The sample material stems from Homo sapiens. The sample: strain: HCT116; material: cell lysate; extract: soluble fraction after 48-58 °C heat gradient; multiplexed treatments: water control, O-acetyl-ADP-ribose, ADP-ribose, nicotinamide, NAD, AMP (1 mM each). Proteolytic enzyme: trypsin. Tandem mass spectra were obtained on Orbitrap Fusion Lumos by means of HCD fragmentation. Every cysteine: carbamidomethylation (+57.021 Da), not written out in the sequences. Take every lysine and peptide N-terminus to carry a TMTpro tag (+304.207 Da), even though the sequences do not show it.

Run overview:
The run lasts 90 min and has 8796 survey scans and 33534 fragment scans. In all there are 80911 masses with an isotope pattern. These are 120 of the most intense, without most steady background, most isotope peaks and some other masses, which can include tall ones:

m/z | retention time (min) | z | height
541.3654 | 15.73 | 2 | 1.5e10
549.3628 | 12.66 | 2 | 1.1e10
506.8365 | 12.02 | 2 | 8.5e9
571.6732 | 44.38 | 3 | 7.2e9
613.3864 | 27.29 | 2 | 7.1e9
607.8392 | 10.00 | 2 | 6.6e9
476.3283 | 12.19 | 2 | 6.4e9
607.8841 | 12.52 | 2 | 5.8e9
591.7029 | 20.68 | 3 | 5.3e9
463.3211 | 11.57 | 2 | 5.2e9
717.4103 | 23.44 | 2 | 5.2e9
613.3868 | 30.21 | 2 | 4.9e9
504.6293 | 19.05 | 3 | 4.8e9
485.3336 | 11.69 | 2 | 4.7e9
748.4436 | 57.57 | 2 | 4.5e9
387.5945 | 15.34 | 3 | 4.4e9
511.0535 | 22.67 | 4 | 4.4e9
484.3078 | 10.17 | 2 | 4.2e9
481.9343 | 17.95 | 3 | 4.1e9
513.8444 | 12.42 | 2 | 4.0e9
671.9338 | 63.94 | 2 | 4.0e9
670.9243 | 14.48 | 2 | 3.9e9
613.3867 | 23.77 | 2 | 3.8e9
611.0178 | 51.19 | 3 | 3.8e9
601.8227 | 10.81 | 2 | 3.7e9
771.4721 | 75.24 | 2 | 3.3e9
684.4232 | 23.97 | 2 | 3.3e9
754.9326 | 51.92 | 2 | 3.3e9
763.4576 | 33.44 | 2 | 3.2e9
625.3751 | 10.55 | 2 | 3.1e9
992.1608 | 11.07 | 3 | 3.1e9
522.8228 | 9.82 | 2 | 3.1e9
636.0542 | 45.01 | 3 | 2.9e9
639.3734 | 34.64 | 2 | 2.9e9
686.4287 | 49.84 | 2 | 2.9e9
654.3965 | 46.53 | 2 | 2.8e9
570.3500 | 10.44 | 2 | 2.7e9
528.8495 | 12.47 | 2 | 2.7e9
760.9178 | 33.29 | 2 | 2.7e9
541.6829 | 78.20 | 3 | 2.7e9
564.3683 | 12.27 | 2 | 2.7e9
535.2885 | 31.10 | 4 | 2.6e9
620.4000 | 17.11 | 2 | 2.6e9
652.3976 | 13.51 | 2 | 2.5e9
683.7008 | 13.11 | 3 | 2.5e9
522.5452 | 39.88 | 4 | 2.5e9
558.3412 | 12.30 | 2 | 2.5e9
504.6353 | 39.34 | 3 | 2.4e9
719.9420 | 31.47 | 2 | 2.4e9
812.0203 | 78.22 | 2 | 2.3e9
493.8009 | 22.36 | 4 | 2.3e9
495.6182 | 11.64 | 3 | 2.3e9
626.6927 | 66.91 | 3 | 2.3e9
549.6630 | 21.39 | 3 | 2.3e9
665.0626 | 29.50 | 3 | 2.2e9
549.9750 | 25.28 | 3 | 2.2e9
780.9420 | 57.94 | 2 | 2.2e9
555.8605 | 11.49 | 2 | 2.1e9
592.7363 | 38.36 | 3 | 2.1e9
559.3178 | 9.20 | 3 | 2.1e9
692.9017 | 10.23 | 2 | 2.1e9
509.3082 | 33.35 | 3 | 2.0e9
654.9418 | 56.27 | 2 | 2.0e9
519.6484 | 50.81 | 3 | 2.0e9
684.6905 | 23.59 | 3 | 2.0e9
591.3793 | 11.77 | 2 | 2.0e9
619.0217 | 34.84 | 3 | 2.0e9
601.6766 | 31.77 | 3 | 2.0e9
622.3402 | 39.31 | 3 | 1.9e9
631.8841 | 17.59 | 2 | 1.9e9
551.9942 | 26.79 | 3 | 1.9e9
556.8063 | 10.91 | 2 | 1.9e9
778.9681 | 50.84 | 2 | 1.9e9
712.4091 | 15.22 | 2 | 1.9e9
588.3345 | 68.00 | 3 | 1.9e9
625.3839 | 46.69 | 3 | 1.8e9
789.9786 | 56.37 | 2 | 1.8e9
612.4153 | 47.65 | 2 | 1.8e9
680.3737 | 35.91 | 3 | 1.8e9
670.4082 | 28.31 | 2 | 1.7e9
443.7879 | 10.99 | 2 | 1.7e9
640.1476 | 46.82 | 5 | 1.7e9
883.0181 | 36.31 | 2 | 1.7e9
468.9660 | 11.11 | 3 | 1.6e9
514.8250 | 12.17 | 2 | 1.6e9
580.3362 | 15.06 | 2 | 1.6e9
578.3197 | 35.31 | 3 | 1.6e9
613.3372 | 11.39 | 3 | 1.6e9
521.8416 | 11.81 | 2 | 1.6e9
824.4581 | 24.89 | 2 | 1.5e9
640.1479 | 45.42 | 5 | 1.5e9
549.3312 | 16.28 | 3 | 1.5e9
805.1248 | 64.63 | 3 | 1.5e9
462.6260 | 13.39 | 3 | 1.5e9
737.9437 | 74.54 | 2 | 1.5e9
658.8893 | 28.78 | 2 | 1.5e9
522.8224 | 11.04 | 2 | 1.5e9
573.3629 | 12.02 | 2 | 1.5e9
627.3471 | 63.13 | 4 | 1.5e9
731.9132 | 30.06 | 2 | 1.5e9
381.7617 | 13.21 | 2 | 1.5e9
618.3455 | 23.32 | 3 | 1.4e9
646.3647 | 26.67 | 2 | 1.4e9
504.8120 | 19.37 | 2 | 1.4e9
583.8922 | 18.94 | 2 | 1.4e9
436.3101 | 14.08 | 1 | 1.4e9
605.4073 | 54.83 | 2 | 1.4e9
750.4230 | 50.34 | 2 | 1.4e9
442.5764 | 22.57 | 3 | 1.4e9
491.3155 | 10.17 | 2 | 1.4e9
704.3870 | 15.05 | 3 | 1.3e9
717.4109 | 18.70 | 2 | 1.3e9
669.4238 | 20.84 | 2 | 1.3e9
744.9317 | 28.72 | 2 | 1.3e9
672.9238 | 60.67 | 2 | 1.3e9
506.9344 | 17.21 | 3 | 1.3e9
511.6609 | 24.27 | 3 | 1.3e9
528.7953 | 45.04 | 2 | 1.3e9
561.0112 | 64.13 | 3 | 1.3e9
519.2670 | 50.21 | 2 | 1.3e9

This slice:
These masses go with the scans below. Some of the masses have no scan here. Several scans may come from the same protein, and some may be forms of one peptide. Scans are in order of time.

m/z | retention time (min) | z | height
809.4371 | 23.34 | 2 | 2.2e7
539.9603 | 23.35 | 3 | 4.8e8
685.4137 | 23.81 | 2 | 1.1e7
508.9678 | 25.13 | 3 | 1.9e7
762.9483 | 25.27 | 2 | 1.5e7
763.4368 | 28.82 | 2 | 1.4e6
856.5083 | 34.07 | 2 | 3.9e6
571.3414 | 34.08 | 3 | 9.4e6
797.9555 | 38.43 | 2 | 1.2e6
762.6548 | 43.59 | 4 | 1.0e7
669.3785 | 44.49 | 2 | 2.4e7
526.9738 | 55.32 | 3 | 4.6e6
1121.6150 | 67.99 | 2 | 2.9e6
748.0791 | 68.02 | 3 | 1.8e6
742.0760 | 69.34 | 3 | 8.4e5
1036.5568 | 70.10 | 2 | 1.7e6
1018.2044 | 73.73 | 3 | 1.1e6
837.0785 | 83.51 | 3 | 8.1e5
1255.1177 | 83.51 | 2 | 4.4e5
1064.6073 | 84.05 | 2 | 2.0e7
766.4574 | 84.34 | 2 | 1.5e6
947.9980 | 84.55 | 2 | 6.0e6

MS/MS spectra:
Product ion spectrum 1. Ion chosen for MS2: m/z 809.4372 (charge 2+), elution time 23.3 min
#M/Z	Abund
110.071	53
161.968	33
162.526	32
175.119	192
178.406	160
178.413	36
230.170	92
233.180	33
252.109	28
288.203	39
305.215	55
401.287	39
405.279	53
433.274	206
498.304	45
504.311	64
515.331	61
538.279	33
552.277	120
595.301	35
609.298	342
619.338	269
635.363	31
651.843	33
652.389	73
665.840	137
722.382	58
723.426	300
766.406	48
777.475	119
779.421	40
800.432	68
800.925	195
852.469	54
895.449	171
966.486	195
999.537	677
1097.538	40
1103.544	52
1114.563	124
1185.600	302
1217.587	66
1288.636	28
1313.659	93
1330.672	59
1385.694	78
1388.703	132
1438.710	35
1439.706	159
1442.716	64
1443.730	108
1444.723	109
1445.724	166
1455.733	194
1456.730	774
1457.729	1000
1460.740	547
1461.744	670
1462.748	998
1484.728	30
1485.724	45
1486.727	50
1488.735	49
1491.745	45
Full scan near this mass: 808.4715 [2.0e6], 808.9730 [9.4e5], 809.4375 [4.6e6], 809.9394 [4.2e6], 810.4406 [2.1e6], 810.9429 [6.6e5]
Interpretation: QADFEAHNILR - high, 99%
From: GMP synthase [glutamine-hydrolyzing] (GMPS, P49915)
Explained peaks: y1+ 175.119, y2+ 288.203, y3+ 401.287, y4+ 515.331, y5+ 652.389, y6+ 723.426, y7+ 852.469, y8+ 999.537, y9+ 1114.563, y10+ 1185.600, b1+ 433.274, b2+ 504.311, b3+ 619.338, b4+ 766.406, b5+ 895.449, b6+ 966.486, b7+ 1103.544, b7++ 552.277, b8+ 1217.587, b8++ 609.298, b9+ 1330.672, b9++ 665.840, b10++ 722.382, y4-NH3+ 498.304, y5-NH3+ 635.363, y9-NH3+ 1097.538, a1+ 405.279, parent-H2O++ 800.432, parent-NH3++ 800.925, int(HN) 252.109, imm(H) 110.071, tag ion 305.215

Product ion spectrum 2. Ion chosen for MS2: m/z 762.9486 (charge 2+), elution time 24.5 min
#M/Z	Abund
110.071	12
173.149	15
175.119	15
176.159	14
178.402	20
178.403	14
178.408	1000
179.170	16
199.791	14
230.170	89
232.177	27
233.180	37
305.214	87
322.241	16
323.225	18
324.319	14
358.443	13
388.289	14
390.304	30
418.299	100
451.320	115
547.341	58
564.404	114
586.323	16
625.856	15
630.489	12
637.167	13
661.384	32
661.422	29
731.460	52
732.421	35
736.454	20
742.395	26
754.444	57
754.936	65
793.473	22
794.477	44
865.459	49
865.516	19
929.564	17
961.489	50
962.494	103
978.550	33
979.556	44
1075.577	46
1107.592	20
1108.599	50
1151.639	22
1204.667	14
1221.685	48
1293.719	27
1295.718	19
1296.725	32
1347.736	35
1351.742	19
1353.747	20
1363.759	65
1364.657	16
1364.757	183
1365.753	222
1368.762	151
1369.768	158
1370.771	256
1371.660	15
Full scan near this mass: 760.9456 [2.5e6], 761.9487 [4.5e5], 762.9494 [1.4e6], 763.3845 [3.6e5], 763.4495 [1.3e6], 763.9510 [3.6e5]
Interpretation: LENAGGDLK - high, 99%
From: GMP synthase [glutamine-hydrolyzing] (GMPS, P49915)
Explained peaks: y1+ 451.320, y2+ 564.404, y4+ 736.454, y5+ 793.473, y7+ 978.550, y8+ 1107.592, b1+ 418.299, b2+ 547.341, b3+ 661.384, b4+ 732.421, b7+ 961.489, y3-H2O+ 661.422, a1+ 390.304, tag ion 305.214

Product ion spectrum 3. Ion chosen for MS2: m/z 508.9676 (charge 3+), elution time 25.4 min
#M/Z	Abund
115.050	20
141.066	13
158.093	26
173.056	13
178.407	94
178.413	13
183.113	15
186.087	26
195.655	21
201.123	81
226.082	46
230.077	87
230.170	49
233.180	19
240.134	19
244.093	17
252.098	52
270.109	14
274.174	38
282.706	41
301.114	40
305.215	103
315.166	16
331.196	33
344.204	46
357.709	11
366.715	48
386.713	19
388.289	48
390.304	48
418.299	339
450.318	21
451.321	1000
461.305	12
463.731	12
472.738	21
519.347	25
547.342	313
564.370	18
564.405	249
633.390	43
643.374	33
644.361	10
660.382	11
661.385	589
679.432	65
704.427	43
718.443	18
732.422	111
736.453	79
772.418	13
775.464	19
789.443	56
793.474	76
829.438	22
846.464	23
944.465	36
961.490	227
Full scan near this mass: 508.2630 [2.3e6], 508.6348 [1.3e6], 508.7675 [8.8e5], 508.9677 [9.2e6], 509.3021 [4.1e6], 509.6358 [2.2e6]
Same neutral mass as scan 2, in a different charge state. Recurring here: scan 2's b2+, b3+, b4+, b7+, y1+, y2+, y4+ and y5+.
Interpretation: LENAGGDLK - high, 99%
From: GMP synthase [glutamine-hydrolyzing] (GMPS, P49915)
Explained peaks: y1+ 451.321, y2+ 564.405, y2++ 282.706, y3+ 679.432, y4+ 736.453, y5+ 793.474, b1+ 418.299, b2+ 547.342, b3+ 661.385, b4+ 732.422, b5+ 789.443, b6+ 846.464, b7+ 961.490, y4-H2O+ 718.443, y5-H2O+ 775.464, b3-H2O+ 643.374, b3-NH3+ 644.361, b5-NH3+ 772.418, b6-NH3+ 829.438, b7-NH3+ 944.465, a1+ 390.304, a2+ 519.347, a3+ 633.390, a4+ 704.427, int(GG) 115.050, int(NA-CO) 158.093, int(GD) 173.056, int(NA) 186.087, int(EN-H2O) 226.082, int(GGD) 230.077, int(EN) 244.093, int(AGGD) 301.114, tag ion 305.215

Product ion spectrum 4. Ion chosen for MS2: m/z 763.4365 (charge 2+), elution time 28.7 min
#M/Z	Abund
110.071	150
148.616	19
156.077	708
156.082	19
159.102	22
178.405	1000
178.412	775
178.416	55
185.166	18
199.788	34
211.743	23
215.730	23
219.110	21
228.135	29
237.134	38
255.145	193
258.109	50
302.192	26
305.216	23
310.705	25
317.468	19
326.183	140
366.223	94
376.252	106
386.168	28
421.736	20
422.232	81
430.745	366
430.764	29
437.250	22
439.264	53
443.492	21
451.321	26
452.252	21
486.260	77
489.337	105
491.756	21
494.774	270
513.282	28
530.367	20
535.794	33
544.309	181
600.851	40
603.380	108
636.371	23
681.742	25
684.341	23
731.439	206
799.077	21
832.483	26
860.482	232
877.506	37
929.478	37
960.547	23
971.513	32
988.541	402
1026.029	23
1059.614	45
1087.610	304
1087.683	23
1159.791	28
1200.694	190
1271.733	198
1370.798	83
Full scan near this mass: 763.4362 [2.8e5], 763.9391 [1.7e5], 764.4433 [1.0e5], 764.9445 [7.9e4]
Interpretation: ALNQEQVIAVH - high, 99%
From: GMP synthase [glutamine-hydrolyzing] (GMPS, P49915)
Explained peaks: y1+ 156.077, y2+ 255.145, y3+ 326.183, y4+ 439.264, b1+ 376.252, b2+ 489.337, b3+ 603.380, b4+ 731.439, b5+ 860.482, b6+ 988.541, b7+ 1087.610, b8+ 1200.694, b9+ 1271.733, b10+ 1370.798, y2-H2O+ 237.134, b6-NH3+ 971.513, a5+ 832.483, a6+ 960.547, a7+ 1059.614, int(LN) 228.135, int(QE) 258.109, int(QEQ) 386.168, imm(H) 110.071, tag ion 305.216

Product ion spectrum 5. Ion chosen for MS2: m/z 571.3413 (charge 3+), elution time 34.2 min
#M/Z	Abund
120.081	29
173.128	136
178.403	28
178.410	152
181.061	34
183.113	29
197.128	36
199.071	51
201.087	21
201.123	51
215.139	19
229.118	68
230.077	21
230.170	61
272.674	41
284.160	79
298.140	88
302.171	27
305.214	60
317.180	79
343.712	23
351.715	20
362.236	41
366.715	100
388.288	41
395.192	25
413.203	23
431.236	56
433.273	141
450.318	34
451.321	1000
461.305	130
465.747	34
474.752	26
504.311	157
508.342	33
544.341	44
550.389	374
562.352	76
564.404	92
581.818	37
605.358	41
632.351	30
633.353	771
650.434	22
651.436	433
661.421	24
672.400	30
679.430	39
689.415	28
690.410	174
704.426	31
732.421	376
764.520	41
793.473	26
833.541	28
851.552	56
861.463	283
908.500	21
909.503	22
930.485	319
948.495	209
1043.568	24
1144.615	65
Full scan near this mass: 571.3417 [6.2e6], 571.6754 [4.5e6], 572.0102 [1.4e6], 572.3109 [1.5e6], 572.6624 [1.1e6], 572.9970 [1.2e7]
Interpretation: QAEVESLTVK - high, 99%
From: Isoform 2 of Oxidation resistance protein 1 (OXR1, Q8N573-2) (or a close relative)
Explained peaks: y1+ 451.321, y2+ 550.389, y3+ 651.436, y4+ 764.520, y5+ 851.552, b1+ 433.273, b2+ 504.311, b3+ 633.353, b4+ 732.421, b5+ 861.463, b6+ 948.495, y5-H2O+ 833.541, b6-H2O+ 930.485, b7-H2O+ 1043.568, b8-H2O+ 1144.615, a3+ 605.358, a4+ 704.426, int(SL-CO) 173.128, int(SL-H2O) 183.113, int(LT-H2O) 197.128, int(AE) 201.087, int(SL) 201.123, int(LT) 215.139, int(EV) 229.118, int(SLT-H2O) 284.160, int(SLT) 302.171, tag ion 305.214

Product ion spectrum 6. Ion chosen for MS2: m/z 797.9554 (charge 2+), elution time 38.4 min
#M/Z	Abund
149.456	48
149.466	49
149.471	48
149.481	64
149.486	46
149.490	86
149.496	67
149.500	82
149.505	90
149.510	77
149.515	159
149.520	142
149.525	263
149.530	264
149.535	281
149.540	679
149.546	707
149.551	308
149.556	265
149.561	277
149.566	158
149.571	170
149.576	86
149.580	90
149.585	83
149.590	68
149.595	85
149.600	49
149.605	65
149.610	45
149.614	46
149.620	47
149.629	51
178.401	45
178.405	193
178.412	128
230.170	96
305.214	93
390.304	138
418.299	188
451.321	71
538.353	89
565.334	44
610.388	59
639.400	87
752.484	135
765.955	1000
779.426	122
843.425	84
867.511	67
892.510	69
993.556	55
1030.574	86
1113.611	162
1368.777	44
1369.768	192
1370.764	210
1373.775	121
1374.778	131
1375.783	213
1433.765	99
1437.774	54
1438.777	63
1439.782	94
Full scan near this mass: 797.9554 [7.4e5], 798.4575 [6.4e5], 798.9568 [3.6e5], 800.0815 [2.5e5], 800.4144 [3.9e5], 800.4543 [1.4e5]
Interpretation: IM[+15.9949]YDLTSK - fairly high, 90%
From: GMP synthase [glutamine-hydrolyzing] (GMPS, P49915)
Explained peaks: y1+ 451.321, y2+ 538.353, y3+ 639.400, y4+ 752.484, y5+ 867.511, y6+ 1030.574, b1+ 418.299, b2+ 565.334, b4+ 843.425, y7-CH4SO+ 1113.611, b4-CH4SO+ 779.426, b5-CH4SO+ 892.510, b6-CH4SO+ 993.556, a1+ 390.304, parent-CH4SO++ 765.955, tag ion 305.214

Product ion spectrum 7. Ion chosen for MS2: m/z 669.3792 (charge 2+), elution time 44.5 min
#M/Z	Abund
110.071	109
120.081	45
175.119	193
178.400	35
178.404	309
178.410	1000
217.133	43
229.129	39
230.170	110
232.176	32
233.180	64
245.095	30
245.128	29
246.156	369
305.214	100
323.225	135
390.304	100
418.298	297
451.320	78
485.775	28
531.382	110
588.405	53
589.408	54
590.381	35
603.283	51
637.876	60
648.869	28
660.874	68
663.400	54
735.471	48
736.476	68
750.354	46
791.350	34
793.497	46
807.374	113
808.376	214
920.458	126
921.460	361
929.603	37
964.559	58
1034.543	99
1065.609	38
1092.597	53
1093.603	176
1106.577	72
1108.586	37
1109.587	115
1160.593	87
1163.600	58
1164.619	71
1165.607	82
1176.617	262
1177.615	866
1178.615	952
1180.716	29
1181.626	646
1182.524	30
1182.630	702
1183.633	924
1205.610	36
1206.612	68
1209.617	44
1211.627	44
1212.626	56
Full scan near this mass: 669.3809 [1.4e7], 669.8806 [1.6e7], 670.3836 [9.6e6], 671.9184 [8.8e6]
Interpretation: LLGFGGGGEAR - high, 99%
From: Isoform 2 of Oxidation resistance protein 1 (OXR1, Q8N573-2)
Explained peaks: y1+ 175.119, y2+ 246.156, y7+ 603.283, y8+ 750.354, y9+ 807.374, y10+ 920.458, b1+ 418.298, b2+ 531.382, b3+ 588.405, b4+ 735.471, b9+ 1092.597, y2-NH3+ 229.129, a1+ 390.304, imm(F) 120.081, tag ion 305.214

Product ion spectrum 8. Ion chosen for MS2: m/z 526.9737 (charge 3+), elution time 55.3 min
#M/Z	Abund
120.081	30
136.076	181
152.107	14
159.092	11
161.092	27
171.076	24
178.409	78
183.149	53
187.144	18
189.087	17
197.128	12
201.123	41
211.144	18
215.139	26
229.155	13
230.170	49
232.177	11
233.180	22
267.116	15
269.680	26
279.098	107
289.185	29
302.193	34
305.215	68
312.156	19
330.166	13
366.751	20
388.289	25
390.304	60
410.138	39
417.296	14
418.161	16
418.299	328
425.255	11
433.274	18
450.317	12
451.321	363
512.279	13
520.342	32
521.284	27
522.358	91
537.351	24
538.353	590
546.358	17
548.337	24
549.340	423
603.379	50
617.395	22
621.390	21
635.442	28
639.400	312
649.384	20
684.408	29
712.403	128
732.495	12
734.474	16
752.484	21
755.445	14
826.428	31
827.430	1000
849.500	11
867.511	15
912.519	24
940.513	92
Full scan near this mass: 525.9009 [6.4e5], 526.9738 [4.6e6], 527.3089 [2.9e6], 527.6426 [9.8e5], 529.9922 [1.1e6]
Against scan 6, this peptide measures about 16.00 Da lighter. Shared peaks include that scan's b1+, y1+, y2+, y3+, y4+ and y5+. Moved by the same mass: that scan's b2+ to 549.340, b4+ to 827.430.
Interpretation: IMYDLTSK - high, 99%
From: GMP synthase [glutamine-hydrolyzing] (GMPS, P49915)
Explained peaks: y1+ 451.321, y2+ 538.353, y2++ 269.680, y3+ 639.400, y4+ 752.484, y5+ 867.511, b1+ 418.299, b2+ 549.340, b3+ 712.403, b4+ 827.430, b5+ 940.513, y2-H2O+ 520.342, y3-H2O+ 621.390, y4-H2O+ 734.474, y5-H2O+ 849.500, y5-H2O++ 425.255, a1+ 390.304, a3+ 684.408, a5+ 912.519, int(TS-CO) 161.092, int(TS-H2O) 171.076, int(LT-CO) 187.144, int(TS) 189.087, int(LT-H2O) 197.128, int(LT) 215.139, int(YD) 279.098, int(DLT-H2O) 312.156, int(DLT) 330.166, int(MYD) 410.138, imm(Y) 136.076, tag ion 305.215

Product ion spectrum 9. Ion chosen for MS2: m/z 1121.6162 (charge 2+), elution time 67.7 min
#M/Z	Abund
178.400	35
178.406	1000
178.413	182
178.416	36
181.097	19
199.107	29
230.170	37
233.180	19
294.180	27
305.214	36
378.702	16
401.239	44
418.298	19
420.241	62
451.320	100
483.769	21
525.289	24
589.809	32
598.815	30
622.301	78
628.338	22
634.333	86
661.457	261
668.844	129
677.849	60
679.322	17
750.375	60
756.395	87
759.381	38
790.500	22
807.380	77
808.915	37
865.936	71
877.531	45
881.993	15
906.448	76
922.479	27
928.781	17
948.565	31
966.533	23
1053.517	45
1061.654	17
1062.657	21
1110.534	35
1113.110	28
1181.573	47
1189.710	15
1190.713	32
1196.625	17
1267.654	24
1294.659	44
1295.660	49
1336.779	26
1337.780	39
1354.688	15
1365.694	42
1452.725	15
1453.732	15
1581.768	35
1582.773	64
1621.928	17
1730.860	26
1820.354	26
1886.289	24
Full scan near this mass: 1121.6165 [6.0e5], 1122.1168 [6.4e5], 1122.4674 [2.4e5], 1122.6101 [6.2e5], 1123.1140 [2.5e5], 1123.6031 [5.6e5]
Interpretation: DSDGQVFGALASEPLK - high, 99%
From: Isoform 2 of Oxidation resistance protein 1 (OXR1, Q8N573-2) (or a close relative)
Explained peaks: y1+ 451.320, y3+ 661.457, y4+ 790.500, y5+ 877.531, y6+ 948.565, y7+ 1061.654, y9+ 1189.710, y10+ 1336.779, b1+ 420.241, b3+ 622.301, b4+ 679.322, b5+ 807.380, b6+ 906.448, b7+ 1053.517, b8+ 1110.534, b9+ 1181.573, b10+ 1294.659, b11+ 1365.694, b12+ 1452.725, b13+ 1581.768, parent-NH3++ 1113.110, tag ion 305.214, y7+ isotope 1062.657, b10+ isotope 1295.660, y10+ isotope 1337.780, b12+ isotope 1453.732, b13+ isotope 1582.773

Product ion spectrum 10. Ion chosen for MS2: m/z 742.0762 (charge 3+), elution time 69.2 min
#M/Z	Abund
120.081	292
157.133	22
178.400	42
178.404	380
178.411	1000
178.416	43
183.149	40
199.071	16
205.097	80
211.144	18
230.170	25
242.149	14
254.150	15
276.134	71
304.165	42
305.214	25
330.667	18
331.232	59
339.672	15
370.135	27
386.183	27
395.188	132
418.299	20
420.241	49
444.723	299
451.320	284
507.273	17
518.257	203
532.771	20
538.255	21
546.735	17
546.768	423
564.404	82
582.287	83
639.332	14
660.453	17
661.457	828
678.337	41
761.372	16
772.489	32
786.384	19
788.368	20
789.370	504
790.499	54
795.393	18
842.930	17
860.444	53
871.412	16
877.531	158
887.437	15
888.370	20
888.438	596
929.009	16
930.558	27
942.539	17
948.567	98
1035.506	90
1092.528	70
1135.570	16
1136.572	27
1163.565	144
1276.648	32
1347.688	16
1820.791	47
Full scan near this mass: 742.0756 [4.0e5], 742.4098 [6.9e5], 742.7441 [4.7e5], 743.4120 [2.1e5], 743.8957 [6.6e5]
Relative to scan 9, this peptide measures about 18.01 Da lighter. The peaks in common include that scan's b1+, y1+, y3+, y4+, y5+ and y6+. Shifted by that mass: that scan's b5+ to 789.370, b6+ to 888.438, b7+ to 1035.506, b8+ to 1092.528, b9+ to 1163.565.
Interpretation: DSD[-18.0106]GQVFGALASEPLK - fairly high, 85%
From: Isoform 2 of Oxidation resistance protein 1 (OXR1, Q8N573-2) (or a close relative)
Explained peaks: y1+ 451.320, y2+ 564.404, y3+ 661.457, y3++ 331.232, y4+ 790.499, y5+ 877.531, y6+ 948.567, b1+ 420.241, b2+ 507.273, b5+ 789.370, b6+ 888.438, b7+ 1035.506, b8+ 1092.528, b9+ 1163.565, b10+ 1276.648, b11+ 1347.688, y4-H2O+ 772.489, y6-H2O+ 930.558, b6-NH3+ 871.412, a5+ 761.372, a6+ 860.444, a9+ 1135.570, int(PL-CO) 183.149, int(FG) 205.097, int(PL) 211.144, int(GAL) 242.149, int(FGA) 276.134, int(VFG) 304.165, int(SD[-18.0106]GQ) 370.135, imm(F) 120.081, tag ion 305.214

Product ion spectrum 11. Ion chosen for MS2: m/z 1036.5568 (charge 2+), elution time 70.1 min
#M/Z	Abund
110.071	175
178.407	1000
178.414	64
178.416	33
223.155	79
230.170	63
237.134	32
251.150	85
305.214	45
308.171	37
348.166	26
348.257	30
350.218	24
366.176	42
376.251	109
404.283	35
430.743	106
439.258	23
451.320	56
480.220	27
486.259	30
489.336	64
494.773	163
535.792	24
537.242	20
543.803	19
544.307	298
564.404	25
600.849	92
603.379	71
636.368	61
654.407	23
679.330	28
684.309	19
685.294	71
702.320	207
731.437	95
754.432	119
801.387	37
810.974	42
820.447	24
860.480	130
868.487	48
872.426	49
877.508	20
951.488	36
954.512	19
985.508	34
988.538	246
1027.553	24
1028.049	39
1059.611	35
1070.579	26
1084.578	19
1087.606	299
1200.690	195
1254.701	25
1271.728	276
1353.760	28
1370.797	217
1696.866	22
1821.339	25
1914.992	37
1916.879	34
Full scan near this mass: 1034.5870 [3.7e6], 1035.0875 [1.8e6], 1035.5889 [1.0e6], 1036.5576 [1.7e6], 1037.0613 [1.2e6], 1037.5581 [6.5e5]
Against scan 4, the neutral mass is about 546.24 Da heavier. Recurring here: that scan's b3+, b4+, b5+, b6+, b7+, b8+, b9+ and b10+. Shifted by that mass: scan 4's y1+ to 702.320 (y6+ here), y2+ to 801.387 (y7+ here), y3+ to 872.426 (y8+ here), y4+ to 985.508 (y9+ here).
Interpretation: ALNQEQVIAVHIDNGF - high, 99%
From: GMP synthase [glutamine-hydrolyzing] (GMPS, P49915)
Explained peaks: y6+ 702.320, y7+ 801.387, y8+ 872.426, y9+ 985.508, y10+ 1084.578, y15+ 1696.866, b1+ 376.251, b2+ 489.336, b3+ 603.379, b4+ 731.437, b5+ 860.480, b6+ 988.538, b7+ 1087.606, b8+ 1200.690, b9+ 1271.728, b10+ 1370.797, b11++ 754.432, b12++ 810.974, b13++ 868.487, y6-H2O+ 684.309, y6-NH3+ 685.294, b7-NH3+ 1070.579, b9-NH3+ 1254.701, b10-NH3+ 1353.760, a1+ 348.257, a7+ 1059.611, parent-H2O++ 1027.553, parent-NH3++ 1028.049, int(HI-CO) 223.155, int(VH) 237.134, int(HI) 251.150, int(AVH) 308.171, int(VHI) 350.218, int(HID) 366.176, int(HIDN) 480.220, imm(H) 110.071, tag ion 305.214

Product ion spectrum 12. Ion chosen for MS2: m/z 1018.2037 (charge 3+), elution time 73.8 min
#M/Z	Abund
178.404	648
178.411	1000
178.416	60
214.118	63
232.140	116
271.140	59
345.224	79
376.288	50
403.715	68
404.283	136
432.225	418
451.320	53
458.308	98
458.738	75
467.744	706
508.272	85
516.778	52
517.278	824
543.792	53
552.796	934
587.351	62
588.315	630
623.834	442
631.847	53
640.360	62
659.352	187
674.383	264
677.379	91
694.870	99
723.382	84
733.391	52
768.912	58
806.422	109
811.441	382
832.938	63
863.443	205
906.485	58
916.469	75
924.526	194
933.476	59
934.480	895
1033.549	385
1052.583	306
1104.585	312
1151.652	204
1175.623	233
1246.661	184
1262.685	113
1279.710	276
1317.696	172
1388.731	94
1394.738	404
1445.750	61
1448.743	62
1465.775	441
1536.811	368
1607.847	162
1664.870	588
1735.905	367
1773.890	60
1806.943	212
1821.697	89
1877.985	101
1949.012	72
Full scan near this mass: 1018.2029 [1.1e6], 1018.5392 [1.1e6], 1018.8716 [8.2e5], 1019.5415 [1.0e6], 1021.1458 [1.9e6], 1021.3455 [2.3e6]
Interpretation: VSGEEGAVAAAAAGAAADQVQLHSELLGR - high, 99%
From: Homeobox protein SIX4 (SIX4, Q9UIU6)
Explained peaks: y2+ 232.140, y3+ 345.224, y4+ 458.308, y5+ 587.351, y6+ 674.383, y7+ 811.441, y8+ 924.526, y9+ 1052.583, y10+ 1151.652, y11+ 1279.710, y11++ 640.360, y12+ 1394.738, y13+ 1465.775, y13++ 733.391, y14+ 1536.811, y14++ 768.912, y15+ 1607.847, y16+ 1664.870, y16++ 832.938, y17+ 1735.905, y18+ 1806.943, y19+ 1877.985, y20+ 1949.012, b1+ 404.283, b4+ 677.379, b5+ 806.422, b6+ 863.443, b7+ 934.480, b8+ 1033.549, b9+ 1104.585, b10+ 1175.623, b11+ 1246.661, b12+ 1317.696, b13+ 1388.731, b14+ 1445.750, b18+ 1773.890, y11-NH3+ 1262.685, y11-NH3++ 631.847, y13-NH3+ 1448.743, b7-H2O+ 916.469, a1+ 376.288, a7+ 906.485, int(AAA) 214.118, int(AAAG) 271.140

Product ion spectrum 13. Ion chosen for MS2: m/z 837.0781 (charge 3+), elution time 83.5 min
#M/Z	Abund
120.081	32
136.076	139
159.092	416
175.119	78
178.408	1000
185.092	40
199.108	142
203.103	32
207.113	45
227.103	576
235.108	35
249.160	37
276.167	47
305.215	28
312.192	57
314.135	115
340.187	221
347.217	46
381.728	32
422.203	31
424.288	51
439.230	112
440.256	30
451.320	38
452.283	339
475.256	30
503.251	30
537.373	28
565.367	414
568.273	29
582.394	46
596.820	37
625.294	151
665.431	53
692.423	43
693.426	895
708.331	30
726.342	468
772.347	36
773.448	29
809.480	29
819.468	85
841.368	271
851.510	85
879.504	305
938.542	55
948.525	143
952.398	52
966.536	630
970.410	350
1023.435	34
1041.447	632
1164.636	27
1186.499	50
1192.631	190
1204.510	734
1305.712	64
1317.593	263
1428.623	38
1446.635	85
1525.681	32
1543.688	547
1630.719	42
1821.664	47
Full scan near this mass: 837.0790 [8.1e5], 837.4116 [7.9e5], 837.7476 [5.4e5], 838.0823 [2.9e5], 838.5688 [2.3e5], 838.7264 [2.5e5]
Interpretation: FIQWSPEIYAEDTGEYTR - high, 99%
From: Isoform 2 of Oxidation resistance protein 1 (OXR1, Q8N573-2) (or a close relative)
Explained peaks: y1+ 175.119, y2+ 276.167, y3+ 439.230, y4+ 568.273, y5+ 625.294, y6+ 726.342, y7+ 841.368, y8+ 970.410, y9+ 1041.447, y10+ 1204.510, y11+ 1317.593, y12+ 1446.635, y13+ 1543.688, y13++ 772.347, y14+ 1630.719, b1+ 452.283, b2+ 565.367, b3+ 693.426, b4+ 879.504, b5+ 966.536, b7+ 1192.631, b8+ 1305.712, y3-NH3+ 422.203, y6-H2O+ 708.331, y8-H2O+ 952.398, y9-H2O+ 1023.435, y10-H2O+ 1186.499, y12-H2O+ 1428.623, y13-H2O+ 1525.681, b5-H2O+ 948.525, a1+ 424.288, a2+ 537.373, a3+ 665.431, a4+ 851.510, a5+ 938.542, a7+ 1164.636, int(SP) 185.092, int(PE-CO) 199.108, int(YA-CO) 207.113, int(PE) 227.103, int(YA) 235.108, int(SPE) 314.135, int(PEI) 340.187, int(PEIY) 503.251, imm(F) 120.081, imm(Y) 136.076, imm(W) 159.092, tag ion 305.215

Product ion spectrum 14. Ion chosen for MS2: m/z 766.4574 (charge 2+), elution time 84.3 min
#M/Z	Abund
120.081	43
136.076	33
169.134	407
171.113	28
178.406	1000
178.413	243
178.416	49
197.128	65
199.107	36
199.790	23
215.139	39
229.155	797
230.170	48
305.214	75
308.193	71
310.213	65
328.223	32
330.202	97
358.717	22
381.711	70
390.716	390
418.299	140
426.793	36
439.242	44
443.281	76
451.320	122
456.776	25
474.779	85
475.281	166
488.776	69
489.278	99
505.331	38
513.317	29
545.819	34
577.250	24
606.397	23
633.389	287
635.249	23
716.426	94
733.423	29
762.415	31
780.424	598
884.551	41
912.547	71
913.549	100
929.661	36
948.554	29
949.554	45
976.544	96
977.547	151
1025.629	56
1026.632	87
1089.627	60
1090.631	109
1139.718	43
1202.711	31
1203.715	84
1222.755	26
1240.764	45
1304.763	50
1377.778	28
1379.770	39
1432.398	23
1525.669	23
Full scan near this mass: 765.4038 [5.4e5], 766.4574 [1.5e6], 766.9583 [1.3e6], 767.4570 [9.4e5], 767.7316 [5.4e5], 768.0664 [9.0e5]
Interpretation: ISQM[+15.9949]PVILTPL - high, 99%
From: GMP synthase [glutamine-hydrolyzing] (GMPS, P49915)
Explained peaks: y2+ 229.155, y3+ 330.202, y4+ 443.281, b1+ 418.299, b2+ 505.331, b3+ 633.389, b4+ 780.424, b6+ 976.544, b7+ 1089.627, b8+ 1202.711, b4-CH4SO+ 716.426, b4-H2O+ 762.415, b6-CH4SO+ 912.547, b7-CH4SO+ 1025.629, a6+ 948.554, int(PVI) 310.213, int(ILT) 328.223, tag ion 305.214

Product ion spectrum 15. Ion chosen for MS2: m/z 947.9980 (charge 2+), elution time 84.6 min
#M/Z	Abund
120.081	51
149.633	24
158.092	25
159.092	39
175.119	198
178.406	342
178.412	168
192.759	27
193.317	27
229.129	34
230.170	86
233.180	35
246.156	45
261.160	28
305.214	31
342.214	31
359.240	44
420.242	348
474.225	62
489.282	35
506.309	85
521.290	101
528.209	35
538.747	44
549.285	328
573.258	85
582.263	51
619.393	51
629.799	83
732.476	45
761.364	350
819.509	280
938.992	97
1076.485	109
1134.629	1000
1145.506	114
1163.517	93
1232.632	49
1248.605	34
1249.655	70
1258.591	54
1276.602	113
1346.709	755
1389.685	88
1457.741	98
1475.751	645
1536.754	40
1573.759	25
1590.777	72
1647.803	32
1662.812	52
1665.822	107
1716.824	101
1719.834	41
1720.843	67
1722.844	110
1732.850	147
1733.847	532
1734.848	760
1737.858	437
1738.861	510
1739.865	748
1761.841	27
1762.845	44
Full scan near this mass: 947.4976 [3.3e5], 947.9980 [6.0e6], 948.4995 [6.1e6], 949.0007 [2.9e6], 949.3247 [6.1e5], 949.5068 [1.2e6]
Interpretation: DEPDWESLIFLAR - high, 99%
From: GMP synthase [glutamine-hydrolyzing] (GMPS, P49915)
Explained peaks: y1+ 175.119, y2+ 246.156, y3+ 359.240, y4+ 506.309, y5+ 619.393, y6+ 732.476, y7+ 819.509, y9+ 1134.629, y10+ 1249.655, y11+ 1346.709, y12+ 1475.751, b1+ 420.242, b2+ 549.285, b4+ 761.364, b6+ 1076.485, b7+ 1163.517, b8+ 1276.602, b9+ 1389.685, b10+ 1536.754, y1-NH3+ 158.092, y2-NH3+ 229.129, y3-NH3+ 342.214, y4-NH3+ 489.282, y10-NH3+ 1232.632, y12-H2O+ 1457.741, b7-H2O+ 1145.506, b8-H2O+ 1258.591, a2+ 521.290, a8+ 1248.605, parent-H2O++ 938.992, int(IF) 261.160, int(EPDW) 528.209, imm(F) 120.081, imm(W) 159.092, tag ion 305.214

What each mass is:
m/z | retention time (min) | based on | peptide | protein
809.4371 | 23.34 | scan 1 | QADFEAHNILR | GMPS
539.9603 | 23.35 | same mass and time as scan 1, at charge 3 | QADFEAHNILR | GMPS
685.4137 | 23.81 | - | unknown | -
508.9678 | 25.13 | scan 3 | LENAGGDLK | GMPS
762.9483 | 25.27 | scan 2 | LENAGGDLK | GMPS
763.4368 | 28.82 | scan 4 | ALNQEQVIAVH | GMPS
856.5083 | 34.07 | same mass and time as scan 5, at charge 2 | QAEVESLTVK | OXR1 (or a close relative)
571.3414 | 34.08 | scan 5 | QAEVESLTVK | OXR1 (or a close relative)
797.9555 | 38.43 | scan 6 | IM[+15.9949]YDLTSK | GMPS
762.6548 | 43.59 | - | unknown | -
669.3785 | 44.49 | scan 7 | LLGFGGGGEAR | OXR1
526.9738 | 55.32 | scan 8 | IMYDLTSK | GMPS
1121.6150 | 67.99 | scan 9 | DSDGQVFGALASEPLK | OXR1 (or a close relative)
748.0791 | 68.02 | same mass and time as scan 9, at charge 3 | DSDGQVFGALASEPLK | OXR1 (or a close relative)
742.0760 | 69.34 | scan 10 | DSD[-18.0106]GQVFGALASEPLK | OXR1 (or a close relative)
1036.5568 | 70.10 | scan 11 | ALNQEQVIAVHIDNGF | GMPS
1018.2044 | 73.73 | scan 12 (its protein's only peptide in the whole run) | VSGEEGAVAAAAAGAAADQVQLHSELLGR | SIX4 (rests on one peptide)
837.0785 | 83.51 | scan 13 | FIQWSPEIYAEDTGEYTR | OXR1 (or a close relative)
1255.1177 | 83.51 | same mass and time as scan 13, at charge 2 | FIQWSPEIYAEDTGEYTR | OXR1 (or a close relative)
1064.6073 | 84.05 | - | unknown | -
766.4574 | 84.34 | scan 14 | ISQM[+15.9949]PVILTPL | GMPS
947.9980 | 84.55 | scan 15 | DEPDWESLIFLAR | GMPS

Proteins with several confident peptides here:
- Scans 1, 2, 3, 4, 6, 8, 11, 14 and 15: 7 peptides of GMP synthase [glutamine-hydrolyzing] (GMPS, P49915). These scans cover residues 10-18, 259-274, 536-548, 590-600, 608-618 and 678-685 of its 693 residues.
- Scans 5, 7, 9, 10 and 13: 4 peptides of Isoform 2 of Oxidation resistance protein 1 (OXR1, Q8N573-2). These scans cover residues 22-32, 368-377, 599-616 and 734-749 of its 839 residues. 3 of the peptides could also come from a close relative.